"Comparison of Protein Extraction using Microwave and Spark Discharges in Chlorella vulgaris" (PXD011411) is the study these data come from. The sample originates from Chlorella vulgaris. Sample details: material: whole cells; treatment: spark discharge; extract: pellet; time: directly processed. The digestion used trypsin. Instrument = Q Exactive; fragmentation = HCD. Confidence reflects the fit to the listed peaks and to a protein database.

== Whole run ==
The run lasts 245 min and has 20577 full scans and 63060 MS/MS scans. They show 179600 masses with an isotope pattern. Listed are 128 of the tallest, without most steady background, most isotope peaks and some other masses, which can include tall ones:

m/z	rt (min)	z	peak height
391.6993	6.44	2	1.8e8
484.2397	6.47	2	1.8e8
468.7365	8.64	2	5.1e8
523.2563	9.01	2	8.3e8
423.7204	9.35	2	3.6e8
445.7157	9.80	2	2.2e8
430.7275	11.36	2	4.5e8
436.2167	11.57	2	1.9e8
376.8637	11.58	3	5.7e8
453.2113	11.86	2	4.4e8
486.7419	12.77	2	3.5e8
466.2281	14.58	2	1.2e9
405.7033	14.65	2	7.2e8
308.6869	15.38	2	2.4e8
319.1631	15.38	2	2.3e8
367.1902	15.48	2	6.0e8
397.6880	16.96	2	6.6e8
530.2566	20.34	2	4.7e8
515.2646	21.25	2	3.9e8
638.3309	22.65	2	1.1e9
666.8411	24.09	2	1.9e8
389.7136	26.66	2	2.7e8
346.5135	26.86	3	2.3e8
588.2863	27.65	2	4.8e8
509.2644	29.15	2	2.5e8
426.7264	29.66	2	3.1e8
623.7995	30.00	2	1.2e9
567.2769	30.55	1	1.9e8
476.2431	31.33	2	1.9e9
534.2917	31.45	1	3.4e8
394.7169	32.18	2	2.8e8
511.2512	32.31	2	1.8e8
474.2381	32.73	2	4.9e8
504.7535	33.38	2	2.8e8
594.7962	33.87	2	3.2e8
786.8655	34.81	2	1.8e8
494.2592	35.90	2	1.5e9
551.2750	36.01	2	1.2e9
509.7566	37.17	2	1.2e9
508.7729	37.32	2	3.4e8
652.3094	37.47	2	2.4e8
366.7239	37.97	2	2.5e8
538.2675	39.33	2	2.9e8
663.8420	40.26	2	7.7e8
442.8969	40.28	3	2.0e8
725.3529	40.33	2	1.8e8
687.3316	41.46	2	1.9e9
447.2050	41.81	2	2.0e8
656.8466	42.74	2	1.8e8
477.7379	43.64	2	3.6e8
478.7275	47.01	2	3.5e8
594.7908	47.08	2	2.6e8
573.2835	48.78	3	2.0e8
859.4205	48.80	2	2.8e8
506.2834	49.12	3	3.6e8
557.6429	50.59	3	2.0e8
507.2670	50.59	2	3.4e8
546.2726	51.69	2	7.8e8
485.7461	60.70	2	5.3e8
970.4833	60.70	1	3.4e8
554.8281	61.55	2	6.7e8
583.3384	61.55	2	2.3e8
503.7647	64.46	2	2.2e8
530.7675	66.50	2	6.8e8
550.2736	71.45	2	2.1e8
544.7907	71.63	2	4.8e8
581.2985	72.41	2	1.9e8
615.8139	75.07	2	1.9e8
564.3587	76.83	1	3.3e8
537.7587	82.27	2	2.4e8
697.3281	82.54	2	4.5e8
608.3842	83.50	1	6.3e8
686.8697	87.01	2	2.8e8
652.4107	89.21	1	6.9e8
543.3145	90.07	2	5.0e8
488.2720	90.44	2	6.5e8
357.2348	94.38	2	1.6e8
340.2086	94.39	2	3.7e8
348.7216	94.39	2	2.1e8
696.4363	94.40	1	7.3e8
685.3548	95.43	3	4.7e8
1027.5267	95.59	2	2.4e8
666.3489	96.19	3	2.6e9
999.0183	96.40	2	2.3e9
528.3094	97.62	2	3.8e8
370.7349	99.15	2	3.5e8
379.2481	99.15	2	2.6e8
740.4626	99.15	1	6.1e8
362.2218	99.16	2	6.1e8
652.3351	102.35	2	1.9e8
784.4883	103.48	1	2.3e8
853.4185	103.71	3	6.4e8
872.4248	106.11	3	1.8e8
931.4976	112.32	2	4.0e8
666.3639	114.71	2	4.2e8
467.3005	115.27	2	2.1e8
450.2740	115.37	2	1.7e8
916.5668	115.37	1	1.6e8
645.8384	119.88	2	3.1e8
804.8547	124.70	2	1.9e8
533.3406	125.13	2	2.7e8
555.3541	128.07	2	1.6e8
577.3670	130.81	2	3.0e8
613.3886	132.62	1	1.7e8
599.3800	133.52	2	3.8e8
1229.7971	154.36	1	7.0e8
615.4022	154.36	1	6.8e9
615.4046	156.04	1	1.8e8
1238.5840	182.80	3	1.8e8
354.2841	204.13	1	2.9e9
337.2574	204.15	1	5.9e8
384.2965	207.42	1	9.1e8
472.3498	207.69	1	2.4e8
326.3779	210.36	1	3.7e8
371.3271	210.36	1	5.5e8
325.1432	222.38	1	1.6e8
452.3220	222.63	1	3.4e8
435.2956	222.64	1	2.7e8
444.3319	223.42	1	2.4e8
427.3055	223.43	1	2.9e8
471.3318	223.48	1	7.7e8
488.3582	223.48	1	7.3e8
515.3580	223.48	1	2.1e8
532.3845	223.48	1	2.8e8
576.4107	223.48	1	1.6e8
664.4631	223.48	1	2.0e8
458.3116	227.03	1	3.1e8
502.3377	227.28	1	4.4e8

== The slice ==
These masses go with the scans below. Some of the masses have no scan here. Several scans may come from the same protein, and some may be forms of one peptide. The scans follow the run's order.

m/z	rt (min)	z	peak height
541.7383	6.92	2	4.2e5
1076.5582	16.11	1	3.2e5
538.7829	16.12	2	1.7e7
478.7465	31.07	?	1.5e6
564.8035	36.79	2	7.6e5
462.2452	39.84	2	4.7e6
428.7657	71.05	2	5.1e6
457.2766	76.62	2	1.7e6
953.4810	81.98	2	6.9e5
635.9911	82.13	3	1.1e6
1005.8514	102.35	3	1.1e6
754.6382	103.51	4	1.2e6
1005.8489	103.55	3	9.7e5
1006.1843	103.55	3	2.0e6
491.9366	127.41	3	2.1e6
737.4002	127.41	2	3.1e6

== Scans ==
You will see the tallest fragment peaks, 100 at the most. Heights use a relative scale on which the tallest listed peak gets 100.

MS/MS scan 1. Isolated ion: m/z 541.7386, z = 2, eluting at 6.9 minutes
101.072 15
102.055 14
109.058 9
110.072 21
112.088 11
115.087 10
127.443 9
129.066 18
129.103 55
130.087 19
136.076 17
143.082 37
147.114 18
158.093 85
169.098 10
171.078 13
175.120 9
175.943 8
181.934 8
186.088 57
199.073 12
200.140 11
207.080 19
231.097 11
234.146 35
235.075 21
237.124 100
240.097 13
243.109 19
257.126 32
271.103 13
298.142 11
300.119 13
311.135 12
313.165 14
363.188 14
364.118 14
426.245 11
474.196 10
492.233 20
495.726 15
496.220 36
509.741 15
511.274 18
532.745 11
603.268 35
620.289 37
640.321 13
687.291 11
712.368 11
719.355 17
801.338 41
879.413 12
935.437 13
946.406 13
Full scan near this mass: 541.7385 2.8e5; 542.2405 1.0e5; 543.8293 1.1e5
Sequence: M(+15.99)SEVQEESK
Confidence: very strong, 99%
Labelled peaks: y1 +K 147.114, y2 +S 234.146, y3 +E 363.188, y4 +E 492.233, y5 +Q 620.289, y6 +V 719.355, y8 +SE 935.437, b2 +M(+15.99)S 235.075, b3 +E 364.118, y1-H2O 129.103, y1-NH3 130.087, y5-NH3 603.268, b2-CH4SO 171.078, b3-CH4SO 300.119, a2 207.080, precursor-CH4SO++ 509.741, imm(Q) 101.072, imm(E) 102.055

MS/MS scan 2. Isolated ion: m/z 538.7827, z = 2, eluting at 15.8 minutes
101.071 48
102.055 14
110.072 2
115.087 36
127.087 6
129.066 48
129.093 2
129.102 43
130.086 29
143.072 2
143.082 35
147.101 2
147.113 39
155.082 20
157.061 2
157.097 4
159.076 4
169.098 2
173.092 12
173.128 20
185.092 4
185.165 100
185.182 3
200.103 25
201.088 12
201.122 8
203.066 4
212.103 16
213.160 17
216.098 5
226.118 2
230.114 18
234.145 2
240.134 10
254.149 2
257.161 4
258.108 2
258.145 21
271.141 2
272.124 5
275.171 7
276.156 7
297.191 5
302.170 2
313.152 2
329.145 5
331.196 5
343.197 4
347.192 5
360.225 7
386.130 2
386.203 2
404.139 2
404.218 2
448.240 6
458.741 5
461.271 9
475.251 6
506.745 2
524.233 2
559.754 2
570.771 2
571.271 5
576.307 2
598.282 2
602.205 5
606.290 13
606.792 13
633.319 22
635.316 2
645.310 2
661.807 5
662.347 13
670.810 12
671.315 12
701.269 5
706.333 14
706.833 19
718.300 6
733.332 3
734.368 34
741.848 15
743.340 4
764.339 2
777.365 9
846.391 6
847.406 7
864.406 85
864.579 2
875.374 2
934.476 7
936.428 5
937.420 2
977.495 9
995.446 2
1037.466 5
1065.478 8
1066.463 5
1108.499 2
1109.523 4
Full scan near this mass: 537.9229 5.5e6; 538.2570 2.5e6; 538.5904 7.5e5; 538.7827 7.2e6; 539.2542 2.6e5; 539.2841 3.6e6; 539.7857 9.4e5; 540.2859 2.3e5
Sequence: VISDSNTNVK
Confidence: very strong, 99%
Labelled peaks: y1 +K 147.113, y3 +NV 360.225, y4 +T 461.271, y6 +SN 662.347, y8 +SD 864.406, y9 +I 977.495, b2 +VI 213.160, y1-H2O 129.102, y1-NH3 130.086, y3-NH3 343.197, y8-H2O 846.391, b6-H2O 598.282, a2 185.165, internal SDSN 404.139

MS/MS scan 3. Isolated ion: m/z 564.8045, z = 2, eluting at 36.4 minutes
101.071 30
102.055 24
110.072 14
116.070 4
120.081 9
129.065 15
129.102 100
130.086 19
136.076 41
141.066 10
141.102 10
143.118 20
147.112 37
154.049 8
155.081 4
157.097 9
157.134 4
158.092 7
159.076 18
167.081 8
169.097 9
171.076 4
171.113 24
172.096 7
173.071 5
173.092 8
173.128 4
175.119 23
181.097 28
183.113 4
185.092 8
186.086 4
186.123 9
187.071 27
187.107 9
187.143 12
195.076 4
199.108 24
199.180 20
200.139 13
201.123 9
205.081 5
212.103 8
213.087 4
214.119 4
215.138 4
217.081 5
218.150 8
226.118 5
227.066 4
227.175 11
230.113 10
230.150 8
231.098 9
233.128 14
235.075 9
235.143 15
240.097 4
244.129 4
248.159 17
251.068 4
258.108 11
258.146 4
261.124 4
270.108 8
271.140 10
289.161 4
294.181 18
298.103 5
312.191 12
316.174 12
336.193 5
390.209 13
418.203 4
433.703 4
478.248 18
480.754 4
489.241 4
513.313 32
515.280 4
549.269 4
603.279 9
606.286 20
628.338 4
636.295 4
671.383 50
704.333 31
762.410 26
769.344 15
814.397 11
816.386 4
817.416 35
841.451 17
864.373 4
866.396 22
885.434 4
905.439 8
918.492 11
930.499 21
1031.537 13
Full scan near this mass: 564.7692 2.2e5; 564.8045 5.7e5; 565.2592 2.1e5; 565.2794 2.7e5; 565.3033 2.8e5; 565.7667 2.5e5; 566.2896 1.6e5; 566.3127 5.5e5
Sequence: PTIITNAEGGR
Confidence: very strong, 99%
Labelled peaks: y1 +R 175.119, y3 +GG 289.161, y4 +E 418.203, y5 +A 489.241, y6 +N 603.279, y7 +T 704.333, y8 +I 817.416, y9 +I 930.499, y10 +T 1031.537, b2 +PT 199.108, b3 +I 312.191, y1-NH3 158.092, b2-H2O 181.097, b3-H2O 294.181, a2 171.113, imm(E) 102.055

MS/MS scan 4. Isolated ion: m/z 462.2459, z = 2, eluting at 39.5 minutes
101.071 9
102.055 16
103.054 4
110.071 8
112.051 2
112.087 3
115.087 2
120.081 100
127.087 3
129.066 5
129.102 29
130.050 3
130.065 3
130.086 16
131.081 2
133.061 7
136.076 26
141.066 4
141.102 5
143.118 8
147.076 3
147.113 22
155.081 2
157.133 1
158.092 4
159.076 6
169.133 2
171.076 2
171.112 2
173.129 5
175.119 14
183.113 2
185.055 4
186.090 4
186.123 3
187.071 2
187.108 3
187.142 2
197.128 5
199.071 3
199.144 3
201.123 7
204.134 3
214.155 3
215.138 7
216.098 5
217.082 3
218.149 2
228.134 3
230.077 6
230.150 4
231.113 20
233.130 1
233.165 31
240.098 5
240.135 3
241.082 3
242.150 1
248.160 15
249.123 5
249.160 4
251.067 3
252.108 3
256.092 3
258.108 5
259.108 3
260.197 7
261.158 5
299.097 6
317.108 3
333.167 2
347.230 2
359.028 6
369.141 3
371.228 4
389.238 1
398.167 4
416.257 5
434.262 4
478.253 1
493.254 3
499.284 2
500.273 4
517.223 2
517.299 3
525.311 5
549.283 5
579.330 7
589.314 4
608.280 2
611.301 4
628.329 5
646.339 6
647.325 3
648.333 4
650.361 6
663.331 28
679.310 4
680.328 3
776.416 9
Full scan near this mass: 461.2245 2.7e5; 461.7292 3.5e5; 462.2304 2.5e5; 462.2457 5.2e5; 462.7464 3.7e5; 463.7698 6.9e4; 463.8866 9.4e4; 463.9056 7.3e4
Sequence: FLNDSVTK
Confidence: very strong, 99%
Labelled peaks: y1 +K 147.113, y2 +T 248.160, y3 +V 347.230, y4 +S 434.262, y5 +D 549.283, y6 +N 663.331, y7 +L 776.416, b2 +FL 261.158, y1-H2O 129.102, y1-NH3 130.086, y2-H2O 230.150, y4-H2O 416.257, a2 233.165, internal NDS-H2O 299.097, internal NDS 317.108, imm(F) 120.081

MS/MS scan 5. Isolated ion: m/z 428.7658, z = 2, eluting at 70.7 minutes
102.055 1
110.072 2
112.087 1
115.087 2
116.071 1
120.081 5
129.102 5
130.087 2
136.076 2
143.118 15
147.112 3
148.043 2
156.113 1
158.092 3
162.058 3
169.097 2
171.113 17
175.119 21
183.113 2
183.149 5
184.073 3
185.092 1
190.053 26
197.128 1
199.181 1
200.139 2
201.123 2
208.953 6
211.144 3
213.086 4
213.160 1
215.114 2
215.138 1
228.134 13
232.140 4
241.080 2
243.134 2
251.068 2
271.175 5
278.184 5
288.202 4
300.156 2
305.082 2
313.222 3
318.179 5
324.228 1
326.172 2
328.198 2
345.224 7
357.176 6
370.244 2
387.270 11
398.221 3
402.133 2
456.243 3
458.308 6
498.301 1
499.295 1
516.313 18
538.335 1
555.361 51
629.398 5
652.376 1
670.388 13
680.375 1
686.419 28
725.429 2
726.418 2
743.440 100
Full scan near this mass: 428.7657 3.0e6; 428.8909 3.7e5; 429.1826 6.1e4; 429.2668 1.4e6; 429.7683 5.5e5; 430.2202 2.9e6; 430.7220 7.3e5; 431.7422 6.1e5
Sequence: IGGLEVLR
Confidence: very strong, 99%
Labelled peaks: y1 +R 175.119, y2 +L 288.202, y3 +V 387.270, y4 +E 516.313, y5 +L 629.398, y6 +G 686.419, y7 +G 743.440, b2 +IG 171.113, b3 +G 228.134, y1-NH3 158.092, y2-NH3 271.175, y3-NH3 370.244, y4-H2O 498.301, y7-H2O 725.429, y7-NH3 726.418, a2 143.118, a3 200.139, internal VL 213.160, internal LE-CO 215.138, internal LE 243.134, internal GLE 300.156, internal GGLE 357.176, imm(E) 102.055, imm(R-NH3) 112.087

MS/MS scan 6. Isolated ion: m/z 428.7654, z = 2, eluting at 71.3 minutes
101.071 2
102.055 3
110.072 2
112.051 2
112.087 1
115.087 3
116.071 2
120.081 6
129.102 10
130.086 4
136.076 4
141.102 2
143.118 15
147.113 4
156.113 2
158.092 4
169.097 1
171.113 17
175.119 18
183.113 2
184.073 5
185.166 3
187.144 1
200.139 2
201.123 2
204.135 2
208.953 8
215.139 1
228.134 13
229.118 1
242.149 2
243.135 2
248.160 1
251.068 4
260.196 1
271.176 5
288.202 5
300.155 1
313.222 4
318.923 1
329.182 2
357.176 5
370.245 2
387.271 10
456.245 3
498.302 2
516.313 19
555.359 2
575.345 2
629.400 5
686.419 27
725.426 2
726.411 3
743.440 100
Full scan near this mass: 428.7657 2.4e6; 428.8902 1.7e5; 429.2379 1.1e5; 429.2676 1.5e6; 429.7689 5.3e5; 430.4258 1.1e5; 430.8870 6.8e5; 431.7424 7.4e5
Same precursor as scan 5. The peaks in common include scan 5's b3, y1, y2, y3, y4, y5, y6 and y7.
Sequence: IGGLEVLR
Confidence: very strong, 99%
Labelled peaks: y1 +R 175.119, y2 +L 288.202, y3 +V 387.271, y4 +E 516.313, y5 +L 629.400, y6 +G 686.419, y7 +G 743.440, b2 +IG 171.113, b3 +G 228.134, y1-NH3 158.092, y2-NH3 271.176, y3-NH3 370.245, y4-H2O 498.302, y7-H2O 725.426, y7-NH3 726.411, a2 143.118, a3 200.139, internal EV-CO 201.123, internal LE-CO 215.139, internal EV 229.118, internal LE 243.135, internal GLE 300.155, internal GGLE 357.176, imm(E) 102.055, imm(R-NH3) 112.087

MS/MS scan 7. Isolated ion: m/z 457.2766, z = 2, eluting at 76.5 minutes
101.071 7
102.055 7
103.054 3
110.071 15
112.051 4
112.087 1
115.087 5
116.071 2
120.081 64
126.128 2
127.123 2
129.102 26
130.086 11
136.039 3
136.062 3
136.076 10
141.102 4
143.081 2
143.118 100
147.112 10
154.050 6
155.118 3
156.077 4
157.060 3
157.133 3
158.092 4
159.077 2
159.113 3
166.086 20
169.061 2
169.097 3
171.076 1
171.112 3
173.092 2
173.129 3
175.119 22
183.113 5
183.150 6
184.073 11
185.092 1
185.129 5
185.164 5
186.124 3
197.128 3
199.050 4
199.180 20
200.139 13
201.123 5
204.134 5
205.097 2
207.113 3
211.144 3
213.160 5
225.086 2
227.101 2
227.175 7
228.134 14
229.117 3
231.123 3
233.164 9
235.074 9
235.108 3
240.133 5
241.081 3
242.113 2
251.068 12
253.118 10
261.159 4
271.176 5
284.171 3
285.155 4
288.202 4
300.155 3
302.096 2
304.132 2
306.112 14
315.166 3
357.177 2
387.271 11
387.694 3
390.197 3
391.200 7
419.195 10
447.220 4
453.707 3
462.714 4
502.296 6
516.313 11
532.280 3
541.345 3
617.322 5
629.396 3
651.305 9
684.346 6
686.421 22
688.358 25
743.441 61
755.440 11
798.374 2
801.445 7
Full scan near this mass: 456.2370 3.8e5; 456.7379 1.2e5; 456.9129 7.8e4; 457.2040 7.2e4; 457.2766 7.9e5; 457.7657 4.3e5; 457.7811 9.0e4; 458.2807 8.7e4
Against scan 5, this peptide measures about 57.02 Da heavier. The peaks in common include scan 5's y1, y2, y3, y4, y5, y6 and y7. Shifted by that mass: that scan's b2 to 228.134, b3 to 285.155.
Sequence: (+57.02)-IGGLEVLR
Confidence: strong, 85%
Close rivals: something else, very weak, 15%
Labelled peaks: y1 +R 175.119, y2 +L 288.202, y3 +V 387.271, y4 +E 516.313, y5 +L 629.396, y6 +G 686.421, y7 +G 743.441, b1 +(+57.02)-I 171.112, b2 +G 228.134, b3 +G 285.155, y1-NH3 158.092, y2-NH3 271.176, a1 143.118, a2 200.139, internal GLE 300.155, internal GGLE 357.177, imm(E) 102.055, imm(R-NH3) 112.087

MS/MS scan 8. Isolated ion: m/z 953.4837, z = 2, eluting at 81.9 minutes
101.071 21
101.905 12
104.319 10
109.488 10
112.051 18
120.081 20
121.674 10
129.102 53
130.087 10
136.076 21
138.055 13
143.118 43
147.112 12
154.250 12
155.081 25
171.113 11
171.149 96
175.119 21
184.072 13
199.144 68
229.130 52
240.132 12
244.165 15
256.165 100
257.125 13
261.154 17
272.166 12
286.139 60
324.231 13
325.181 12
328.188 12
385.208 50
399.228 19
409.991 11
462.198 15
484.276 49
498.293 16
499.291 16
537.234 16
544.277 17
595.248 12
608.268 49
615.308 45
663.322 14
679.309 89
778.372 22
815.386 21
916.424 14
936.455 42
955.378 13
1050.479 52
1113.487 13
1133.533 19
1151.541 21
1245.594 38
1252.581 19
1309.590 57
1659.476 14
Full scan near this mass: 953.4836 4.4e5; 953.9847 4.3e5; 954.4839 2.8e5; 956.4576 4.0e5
Sequence: VVGIDLGTTNSAVAAM(+15.99)EGGK
Confidence: very strong, 99%
Labelled peaks: y1 +K 147.112, y3 +GG 261.154, y5 +M(+15.99)E 537.234, y6 +A 608.268, y7 +A 679.309, y8 +V 778.372, y10 +SA 936.455, y11 +N 1050.479, y12 +T 1151.541, y13 +T 1252.581, y14 +G 1309.590, b2 +VV 199.144, b3 +G 256.165, b5 +ID 484.276, y1-H2O 129.102, y1-NH3 130.087, y7-CH4SO 615.308, y12-H2O 1133.533, a2 171.149, internal GI-CO 143.118, internal GI 171.113, internal GID 286.139, internal VGID 385.208

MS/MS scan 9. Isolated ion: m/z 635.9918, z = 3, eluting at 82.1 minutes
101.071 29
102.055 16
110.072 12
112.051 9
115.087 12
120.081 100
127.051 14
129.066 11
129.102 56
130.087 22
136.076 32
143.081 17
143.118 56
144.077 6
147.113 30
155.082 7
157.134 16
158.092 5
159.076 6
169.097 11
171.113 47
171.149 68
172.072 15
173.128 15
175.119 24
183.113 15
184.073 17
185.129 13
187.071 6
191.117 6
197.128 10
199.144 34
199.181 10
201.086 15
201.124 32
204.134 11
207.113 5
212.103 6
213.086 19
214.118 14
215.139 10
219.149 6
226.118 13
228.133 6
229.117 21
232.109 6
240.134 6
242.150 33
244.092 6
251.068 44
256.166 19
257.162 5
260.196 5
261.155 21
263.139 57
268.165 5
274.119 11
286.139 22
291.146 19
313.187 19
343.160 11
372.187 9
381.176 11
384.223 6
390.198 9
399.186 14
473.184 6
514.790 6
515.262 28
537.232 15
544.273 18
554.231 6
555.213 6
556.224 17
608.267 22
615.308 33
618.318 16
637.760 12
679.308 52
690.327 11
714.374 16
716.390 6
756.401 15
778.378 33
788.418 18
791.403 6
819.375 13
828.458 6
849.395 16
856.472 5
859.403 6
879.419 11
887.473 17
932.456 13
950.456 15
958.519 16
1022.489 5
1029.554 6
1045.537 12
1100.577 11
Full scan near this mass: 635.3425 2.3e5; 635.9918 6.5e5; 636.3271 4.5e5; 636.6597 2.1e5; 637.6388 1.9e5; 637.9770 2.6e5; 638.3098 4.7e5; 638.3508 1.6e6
Same neutral mass as scan 8, in a different charge state and at about the same time. Recurring here: that scan's b2, b3, y1, y3, y5, y6, y7 and y8.
Sequence: VVGIDLGTTNSAVAAM(+15.99)EGGK
Confidence: very strong, 99%
Labelled peaks: y1 +K 147.113, y2 +G 204.134, y3 +G 261.155, y4 +E 390.198, y5 +M(+15.99) 537.232, y6 +A 608.267, y7 +A 679.308, y8 +V 778.378, b2 +VV 199.144, b3 +G 256.166, b9 856.472, y1-H2O 129.102, y1-NH3 130.087, y4-H2O 372.187, y6-CH4SO 544.273, y7-CH4SO 615.308, y8-CH4SO 714.374, y8-NH3++ 381.176, a2 171.149, internal AVA 242.150, internal EGG 244.092, internal GID 286.139, internal AVAA 313.187, imm(E) 102.055

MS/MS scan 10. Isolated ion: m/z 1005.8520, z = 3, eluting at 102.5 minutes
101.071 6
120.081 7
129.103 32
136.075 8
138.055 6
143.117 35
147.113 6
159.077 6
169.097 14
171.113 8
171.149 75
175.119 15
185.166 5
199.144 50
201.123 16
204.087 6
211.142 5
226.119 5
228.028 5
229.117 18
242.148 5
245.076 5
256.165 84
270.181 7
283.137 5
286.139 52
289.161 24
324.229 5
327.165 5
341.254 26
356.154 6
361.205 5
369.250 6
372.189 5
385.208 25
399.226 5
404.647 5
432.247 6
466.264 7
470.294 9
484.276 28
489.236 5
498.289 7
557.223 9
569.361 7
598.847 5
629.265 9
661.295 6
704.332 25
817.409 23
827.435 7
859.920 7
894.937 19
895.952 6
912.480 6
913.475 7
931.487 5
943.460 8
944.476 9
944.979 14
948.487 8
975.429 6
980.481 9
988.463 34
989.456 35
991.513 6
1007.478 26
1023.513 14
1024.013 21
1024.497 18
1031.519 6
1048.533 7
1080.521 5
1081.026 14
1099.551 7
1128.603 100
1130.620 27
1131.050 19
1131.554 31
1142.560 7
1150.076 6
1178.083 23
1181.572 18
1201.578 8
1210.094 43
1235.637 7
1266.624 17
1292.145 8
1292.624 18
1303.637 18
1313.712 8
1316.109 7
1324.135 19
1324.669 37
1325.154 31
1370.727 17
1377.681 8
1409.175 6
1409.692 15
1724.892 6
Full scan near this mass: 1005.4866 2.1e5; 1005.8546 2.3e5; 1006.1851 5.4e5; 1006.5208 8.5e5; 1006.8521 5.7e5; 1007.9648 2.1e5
Relative to scan 9, the neutral mass is about 1109.58 Da heavier. Recurring here: scan 9's b2 and b3. Shifted by that mass: scan 9's y2 to 1313.712 (y13 here), y3 to 1370.727 (y14 here).
Sequence: VVGIDLGTTNSAVAAM(+15.99)EGGKPTIITNAEGGR
Confidence: very strong, 99%
Labelled peaks: y1 +R 175.119, y3 +GG 289.161, y5 +AE 489.236, y7 +TN 704.332, y8 +I 817.409, y13 1313.712, y14 +G 1370.727, y18++ 894.937, y21++ +SAV 1023.513, y22++ +N 1080.521, y23++ +T 1131.050, y24++ +T 1181.572, y25++ +G 1210.094, y26++ +L 1266.624, y27++ +D 1324.135, b2 +VV 199.144, b3 +G 256.165, b4 +I 369.250, b5 +D 484.276, b12 1128.603, b20++ 944.476, y9-H2O 912.480, y9-NH3 913.475, y18-CH4SO 1724.892, y21-CH4SO++ 991.513, y22-CH4SO++ 1048.533, y25-NH3++ 1201.578, y27-CH4SO++ 1292.145, b5-H2O 466.264, a2 171.149, a4 341.254, internal GI-CO 143.117, internal GT 159.077, internal GI 171.113, internal ID-CO 201.123, internal ID 229.117, internal AVA 242.148, internal VGI 270.181, internal GID 286.139, internal NSAV 372.189, internal VGID 385.208, b20++ isotope 944.979, y21++ isotope 1024.013, y23++ isotope 1131.554

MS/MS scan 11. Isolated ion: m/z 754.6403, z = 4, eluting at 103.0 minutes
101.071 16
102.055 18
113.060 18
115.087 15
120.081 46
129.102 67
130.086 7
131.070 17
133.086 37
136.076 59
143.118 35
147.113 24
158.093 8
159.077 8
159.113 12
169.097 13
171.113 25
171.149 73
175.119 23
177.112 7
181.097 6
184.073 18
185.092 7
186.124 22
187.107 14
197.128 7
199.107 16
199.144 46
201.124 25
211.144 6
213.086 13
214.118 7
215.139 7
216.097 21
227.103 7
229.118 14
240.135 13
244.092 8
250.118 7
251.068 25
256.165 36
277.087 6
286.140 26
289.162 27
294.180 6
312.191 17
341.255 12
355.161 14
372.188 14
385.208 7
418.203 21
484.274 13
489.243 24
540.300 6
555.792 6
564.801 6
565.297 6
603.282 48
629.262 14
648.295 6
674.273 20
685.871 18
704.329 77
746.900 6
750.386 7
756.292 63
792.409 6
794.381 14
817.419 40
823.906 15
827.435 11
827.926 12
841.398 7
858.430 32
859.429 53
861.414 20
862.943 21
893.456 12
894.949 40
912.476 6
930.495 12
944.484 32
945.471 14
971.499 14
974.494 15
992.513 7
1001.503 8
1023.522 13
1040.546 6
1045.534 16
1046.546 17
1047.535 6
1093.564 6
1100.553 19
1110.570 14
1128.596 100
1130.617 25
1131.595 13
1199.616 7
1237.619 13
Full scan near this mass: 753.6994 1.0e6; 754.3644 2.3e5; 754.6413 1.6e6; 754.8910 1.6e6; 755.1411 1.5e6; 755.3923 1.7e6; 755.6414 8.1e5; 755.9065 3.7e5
The same neutral mass as scan 10, at another charge. Shared peaks include scan 10's b20++, y1, y3, y5, y7, y8, y18++ and y21++.
Sequence: VVGIDLGTTNSAVAAM(+15.99)EGGKPTIITNAEGGR
Confidence: very strong, 99%
Labelled peaks: y1 +R 175.119, y3 +GG 289.162, y4 +E 418.203, y5 +A 489.243, y6 +N 603.282, y7 +T 704.329, y8 +I 817.419, y9 +I 930.495, y11++ +PT 564.801, y14++ +GGK 685.871, y15++ +E 750.386, y16++ +M(+15.99) 823.906, y17++ +A 859.429, y18++ +A 894.949, y21++ +SAV 1023.522, b2 +VV 199.144, b3 +G 256.165, b5 +ID 484.274, b12 1128.596, b20++ 944.484, y1-NH3 158.093, y9-H2O 912.476, y11-H2O++ 555.792, y17-CH4SO++ 827.435, y18-CH4SO++ 862.943, y20-NH3++ 971.499, b12-H2O 1110.570, a2 171.149, internal EGG 244.092, internal GID 286.140, internal PTI-H2O 294.180, internal PTI 312.191, internal NSAV 372.188, internal VGID 385.208, imm(E) 102.055

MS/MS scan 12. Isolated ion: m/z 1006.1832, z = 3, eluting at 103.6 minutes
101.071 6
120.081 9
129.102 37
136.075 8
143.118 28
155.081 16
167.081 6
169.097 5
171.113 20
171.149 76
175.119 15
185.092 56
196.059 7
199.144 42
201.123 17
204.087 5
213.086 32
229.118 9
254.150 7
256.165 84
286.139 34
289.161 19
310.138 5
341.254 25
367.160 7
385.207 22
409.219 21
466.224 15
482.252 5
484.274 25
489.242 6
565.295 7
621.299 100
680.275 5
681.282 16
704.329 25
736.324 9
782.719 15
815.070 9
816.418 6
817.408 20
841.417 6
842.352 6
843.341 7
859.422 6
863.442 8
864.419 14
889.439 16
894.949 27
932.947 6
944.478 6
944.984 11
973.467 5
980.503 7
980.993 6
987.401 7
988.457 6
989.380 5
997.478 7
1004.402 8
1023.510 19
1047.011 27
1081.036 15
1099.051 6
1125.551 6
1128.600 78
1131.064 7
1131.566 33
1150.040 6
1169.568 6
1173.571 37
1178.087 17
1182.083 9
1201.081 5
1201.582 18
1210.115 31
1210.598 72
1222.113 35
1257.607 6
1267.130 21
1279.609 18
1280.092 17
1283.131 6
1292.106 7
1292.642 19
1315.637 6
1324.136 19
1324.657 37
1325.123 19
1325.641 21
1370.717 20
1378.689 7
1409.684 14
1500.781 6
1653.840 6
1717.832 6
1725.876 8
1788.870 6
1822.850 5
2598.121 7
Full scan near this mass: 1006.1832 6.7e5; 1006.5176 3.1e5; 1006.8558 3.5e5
Against scan 10, the neutral mass is about 0.99 Da heavier. Recurring here: that scan's b5, y1, y3, y5, y7, y8, y18++ and y21++. Shifted by that mass, divided by the ion's charge: scan 10's b20++ to 944.984, y22++ to 1081.036, y23++ to 1131.566, y24++ to 1182.083, y25++ to 1210.598.
Sequence: VVGIDLGTTN(+0.98)SAVAAM(+15.99)EGGKPTIITNAEGGR
Confidence: very strong, 98%
Labelled peaks: y1 +R 175.119, y3 +GG 289.161, y5 +AE 489.242, y7 +TN 704.329, y8 +I 817.408, y8++ 409.219, y11 +PTI 1128.600, y17 1717.832, y17++ 859.422, y18 +A 1788.870, y18++ 894.949, y19++ +V 944.478, y21++ +SA 1023.510, y22++ +N(+0.98) 1081.036, y23++ +T 1131.566, y24++ +T 1182.083, y25++ +G 1210.598, y26++ +L 1267.130, y27++ +D 1324.657, y29++ +GI 1409.684, b2 +VV 199.144, b3 +G 256.165, b5 +ID 484.274, b15 1370.717, b20++ 944.984, y24-NH3++ 1173.571, y25-H2O++ 1201.582, y27-CH4SO++ 1292.642, y27-H2O++ 1315.637, a2 171.149, internal GI-CO 143.118, internal GI 171.113, internal ID-CO 201.123, internal ID 229.118, internal GID 286.139, internal VGID 385.207

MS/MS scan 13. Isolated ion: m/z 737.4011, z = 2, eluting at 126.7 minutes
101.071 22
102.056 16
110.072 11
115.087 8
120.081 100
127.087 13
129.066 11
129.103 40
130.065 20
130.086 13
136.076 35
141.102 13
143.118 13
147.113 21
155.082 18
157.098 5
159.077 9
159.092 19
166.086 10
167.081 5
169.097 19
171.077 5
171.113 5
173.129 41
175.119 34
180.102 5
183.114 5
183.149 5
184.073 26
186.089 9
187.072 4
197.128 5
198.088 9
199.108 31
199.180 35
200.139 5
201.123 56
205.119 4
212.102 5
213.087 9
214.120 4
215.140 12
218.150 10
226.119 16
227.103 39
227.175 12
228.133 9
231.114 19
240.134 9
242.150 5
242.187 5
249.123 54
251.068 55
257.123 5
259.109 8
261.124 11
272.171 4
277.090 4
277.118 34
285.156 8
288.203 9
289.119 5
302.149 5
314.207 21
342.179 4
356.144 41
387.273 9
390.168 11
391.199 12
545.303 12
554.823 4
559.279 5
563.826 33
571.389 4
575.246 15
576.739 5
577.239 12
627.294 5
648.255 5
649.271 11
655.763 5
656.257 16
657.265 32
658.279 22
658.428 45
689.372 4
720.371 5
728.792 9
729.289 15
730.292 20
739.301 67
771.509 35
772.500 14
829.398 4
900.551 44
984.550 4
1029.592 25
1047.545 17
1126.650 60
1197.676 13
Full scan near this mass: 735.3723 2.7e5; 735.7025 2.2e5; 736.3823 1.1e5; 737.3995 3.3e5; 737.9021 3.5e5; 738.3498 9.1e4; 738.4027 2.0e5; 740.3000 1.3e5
Sequence: EFAPEEISAIVLR
Confidence: very strong, 99%
Labelled peaks: y1 +R 175.119, y2 +L 288.203, y3 +V 387.273, y5 +AI 571.389, y6 +S 658.428, y7 +I 771.509, y8 +E 900.551, y9 +E 1029.592, y10 +P 1126.650, y10++ 563.826, y11 +A 1197.676, b2 +EF 277.118, y10-H2O++ 554.823, b2-H2O 259.109, a1 102.056, a2 249.123, internal PEE 356.144, internal PEEISA 627.294, imm(F) 120.081

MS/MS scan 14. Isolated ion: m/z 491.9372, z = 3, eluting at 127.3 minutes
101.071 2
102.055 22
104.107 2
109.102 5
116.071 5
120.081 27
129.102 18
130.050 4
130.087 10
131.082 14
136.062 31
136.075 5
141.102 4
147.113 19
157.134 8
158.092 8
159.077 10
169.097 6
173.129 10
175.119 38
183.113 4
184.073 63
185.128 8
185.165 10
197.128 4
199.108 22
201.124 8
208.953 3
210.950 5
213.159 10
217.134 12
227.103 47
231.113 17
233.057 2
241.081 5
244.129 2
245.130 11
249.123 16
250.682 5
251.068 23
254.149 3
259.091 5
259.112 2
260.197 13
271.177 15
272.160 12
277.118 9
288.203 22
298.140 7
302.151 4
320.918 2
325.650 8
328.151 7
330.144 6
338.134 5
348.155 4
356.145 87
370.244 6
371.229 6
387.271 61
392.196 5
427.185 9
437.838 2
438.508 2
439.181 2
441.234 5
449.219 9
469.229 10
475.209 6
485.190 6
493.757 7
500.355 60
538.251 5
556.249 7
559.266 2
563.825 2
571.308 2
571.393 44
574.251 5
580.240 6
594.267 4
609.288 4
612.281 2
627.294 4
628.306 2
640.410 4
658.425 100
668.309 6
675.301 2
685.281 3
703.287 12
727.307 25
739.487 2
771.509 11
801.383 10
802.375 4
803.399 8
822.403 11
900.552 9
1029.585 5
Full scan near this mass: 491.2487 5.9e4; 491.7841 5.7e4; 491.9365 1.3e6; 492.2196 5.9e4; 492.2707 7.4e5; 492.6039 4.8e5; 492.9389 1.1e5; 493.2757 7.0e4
The same neutral mass as scan 13, in a different charge state. Shared peaks include scan 13's y2, y3, y5, y6, y7, y8, y9 and y10++.
Sequence: EFAPEEISAIVLR
Confidence: very strong, 99%
Labelled peaks: y1 +R 175.119, y2 +L 288.203, y3 +V 387.271, y4 +I 500.355, y4++ 250.682, y5 +A 571.393, y6 +S 658.425, y7 +I 771.509, y8 +E 900.552, y9 +E 1029.585, y10++ +P 563.825, b2 +EF 277.118, b3 +A 348.155, b5 +PE 574.251, b6 +E 703.287, y1-NH3 158.092, y2-NH3 271.177, y3-NH3 370.244, y6-H2O 640.410, b3-H2O 330.144, b6-H2O 685.281, a1 102.055, a2 249.123, a6 675.301, internal SA-CO 131.082, internal AP-CO 141.102, internal AI-CO 157.134, internal SA 159.077, internal AP 169.097, internal IS-CO 173.129, internal IS-H2O 183.113, internal AI 185.128, internal IV-CO 185.165, internal PE-CO 199.108, internal IS 201.124, internal IV 213.159, internal PE 227.103, internal EE-H2O 241.081, internal ISA-H2O 254.149, internal EE 259.091, internal ISA 272.160, internal APE 298.140, internal PEE-H2O 338.134, internal PEE 356.145, internal SAIV 371.229, internal APEE 427.185, internal PEEI 469.229, internal PEEISA 627.294, imm(F) 120.081

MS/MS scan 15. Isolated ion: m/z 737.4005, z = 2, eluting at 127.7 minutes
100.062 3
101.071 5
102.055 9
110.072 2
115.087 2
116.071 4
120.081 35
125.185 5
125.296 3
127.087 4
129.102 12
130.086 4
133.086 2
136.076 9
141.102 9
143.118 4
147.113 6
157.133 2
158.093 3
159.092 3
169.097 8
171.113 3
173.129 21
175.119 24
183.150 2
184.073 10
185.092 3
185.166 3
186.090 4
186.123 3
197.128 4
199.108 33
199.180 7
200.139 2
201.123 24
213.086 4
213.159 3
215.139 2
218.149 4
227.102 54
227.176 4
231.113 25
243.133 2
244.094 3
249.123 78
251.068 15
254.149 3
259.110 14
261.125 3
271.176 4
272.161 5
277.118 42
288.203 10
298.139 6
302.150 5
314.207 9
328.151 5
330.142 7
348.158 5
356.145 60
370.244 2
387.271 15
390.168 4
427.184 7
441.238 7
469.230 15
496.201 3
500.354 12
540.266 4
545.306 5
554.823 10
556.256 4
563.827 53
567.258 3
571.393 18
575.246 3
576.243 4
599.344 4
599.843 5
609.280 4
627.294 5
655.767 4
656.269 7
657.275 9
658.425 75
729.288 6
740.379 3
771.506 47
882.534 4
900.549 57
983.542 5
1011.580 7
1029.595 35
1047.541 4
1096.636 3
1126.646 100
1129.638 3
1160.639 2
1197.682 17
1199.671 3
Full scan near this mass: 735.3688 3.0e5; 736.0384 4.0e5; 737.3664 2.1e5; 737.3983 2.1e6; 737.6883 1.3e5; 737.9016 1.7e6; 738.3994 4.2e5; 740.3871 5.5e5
Same precursor as scan 13. The peaks in common include scan 13's y5, y6, y7, y8, y9, y10, y10++ and y11.
Sequence: EFAPEEISAIVLR
Confidence: very strong, 99%
Labelled peaks: y1 +R 175.119, y2 +L 288.203, y3 +V 387.271, y4 +I 500.354, y5 +A 571.393, y6 +S 658.425, y7 +I 771.506, y8 +E 900.549, y9 +E 1029.595, y10 +P 1126.646, y10++ 563.827, y11 +A 1197.682, y11++ 599.344, b2 +EF 277.118, b3 +A 348.158, y1-NH3 158.093, y2-NH3 271.176, y3-NH3 370.244, y8-H2O 882.534, y9-H2O 1011.580, y10-H2O++ 554.823, b2-H2O 259.110, b3-H2O 330.142, a1 102.055, a2 249.123, internal AP-CO 141.102, internal AP 169.097, internal IS-CO 173.129, internal IV-CO 185.166, internal PE-CO 199.108, internal IS 201.123, internal IV 213.159, internal EI-CO 215.139, internal PE 227.102, internal EI 243.133, internal ISA-H2O 254.149, internal ISA 272.161, internal APE 298.139, internal PEE 356.145, internal APEE 427.184, internal PEEI 469.230, internal PEEISA 627.294, imm(F) 120.081, y11++ isotope 599.843

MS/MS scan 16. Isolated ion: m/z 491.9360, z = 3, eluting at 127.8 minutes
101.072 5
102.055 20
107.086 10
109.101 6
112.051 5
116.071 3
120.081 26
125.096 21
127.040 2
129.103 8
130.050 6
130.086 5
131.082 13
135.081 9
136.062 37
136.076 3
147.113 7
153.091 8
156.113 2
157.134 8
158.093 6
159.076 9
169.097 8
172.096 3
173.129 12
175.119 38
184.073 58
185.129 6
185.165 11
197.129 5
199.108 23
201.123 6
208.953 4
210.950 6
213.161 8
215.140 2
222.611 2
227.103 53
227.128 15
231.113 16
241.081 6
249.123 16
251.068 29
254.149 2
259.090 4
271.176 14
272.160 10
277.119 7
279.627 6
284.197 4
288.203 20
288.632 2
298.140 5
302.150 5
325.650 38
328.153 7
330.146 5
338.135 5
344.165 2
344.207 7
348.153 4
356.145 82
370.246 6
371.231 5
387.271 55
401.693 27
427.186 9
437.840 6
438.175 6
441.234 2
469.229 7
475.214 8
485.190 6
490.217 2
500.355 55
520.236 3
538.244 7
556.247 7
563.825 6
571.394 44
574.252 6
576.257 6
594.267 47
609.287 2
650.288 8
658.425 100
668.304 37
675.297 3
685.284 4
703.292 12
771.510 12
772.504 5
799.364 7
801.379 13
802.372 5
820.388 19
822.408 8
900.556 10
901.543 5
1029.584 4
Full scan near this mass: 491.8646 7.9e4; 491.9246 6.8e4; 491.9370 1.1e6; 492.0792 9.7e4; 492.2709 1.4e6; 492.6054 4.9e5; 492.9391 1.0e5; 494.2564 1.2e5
Same neutral mass as scan 15, in a different charge state and at about the same time. Shared peaks include scan 15's y2, y3, y4, y5, y6, y7, y8 and y10++.
Sequence: EFAPEEISAIVLR
Confidence: very strong, 99%
Labelled peaks: y1 +R 175.119, y2 +L 288.203, y3 +V 387.271, y4 +I 500.355, y5 +A 571.394, y6 +S 658.425, y7 +I 771.510, y8 +E 900.556, y10++ +PE 563.825, b2 +EF 277.119, b3 +A 348.153, b5 +PE 574.252, b6 +E 703.292, y1-NH3 158.093, y2-NH3 271.176, y3-NH3 370.246, b3-H2O 330.146, b6-H2O 685.284, a1 102.055, a2 249.123, a6 675.297, internal ISA-H2O 254.149, internal ISA 272.160, internal AIV 284.197, internal APE 298.140, internal PEE-H2O 338.135, internal PEE 356.145, internal SAIV 371.231, internal APEE 427.186, internal PEEI 469.229, imm(F) 120.081

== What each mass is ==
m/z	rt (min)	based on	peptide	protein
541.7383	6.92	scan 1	M(+15.99)SEVQEESK	Uncharacterized protein (A0A9D4TXZ2)
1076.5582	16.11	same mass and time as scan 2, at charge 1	VISDSNTNVK	Uncharacterized protein (A0A9D4TXZ2)
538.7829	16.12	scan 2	VISDSNTNVK	Uncharacterized protein (A0A9D4TXZ2)
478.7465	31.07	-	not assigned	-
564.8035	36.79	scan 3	PTIITNAEGGR	Uncharacterized protein (A0A9D4TXZ2)
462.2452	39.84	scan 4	FLNDSVTK	Uncharacterized protein (A0A9D4TXZ2)
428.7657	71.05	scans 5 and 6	IGGLEVLR	Uncharacterized protein (A0A9D4TXZ2)
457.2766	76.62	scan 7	(+57.02)-IGGLEVLR	Uncharacterized protein (A0A9D4TXZ2)
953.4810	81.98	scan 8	VVGIDLGTTNSAVAAM(+15.99)EGGK	Uncharacterized protein (A0A9D4TXZ2)
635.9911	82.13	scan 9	VVGIDLGTTNSAVAAM(+15.99)EGGK	Uncharacterized protein (A0A9D4TXZ2)
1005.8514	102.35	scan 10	VVGIDLGTTNSAVAAM(+15.99)EGGKPTIITNAEGGR	Uncharacterized protein (A0A9D4TXZ2)
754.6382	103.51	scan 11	VVGIDLGTTNSAVAAM(+15.99)EGGKPTIITNAEGGR	Uncharacterized protein (A0A9D4TXZ2)
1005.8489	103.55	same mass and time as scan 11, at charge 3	VVGIDLGTTNSAVAAM(+15.99)EGGKPTIITNAEGGR	Uncharacterized protein (A0A9D4TXZ2)
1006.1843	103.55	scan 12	VVGIDLGTTN(+0.98)SAVAAM(+15.99)EGGKPTIITNAEGGR	Uncharacterized protein (A0A9D4TXZ2)
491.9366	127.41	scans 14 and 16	EFAPEEISAIVLR	Uncharacterized protein (A0A9D4TXZ2)
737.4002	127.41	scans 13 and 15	EFAPEEISAIVLR	Uncharacterized protein (A0A9D4TXZ2)

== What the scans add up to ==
- Scans 1, 2, 3, 4, 5, 6, 7, 8, 9, 10, 11, 12, 13, 14, 15 and 16: 8 peptides of Uncharacterized protein (D9Q98_000331, A0A9D4TXZ2). These scans cover residues 48-78, 121-129, 135-144, 153-165, 174-181 and 204-211 of its 687 residues.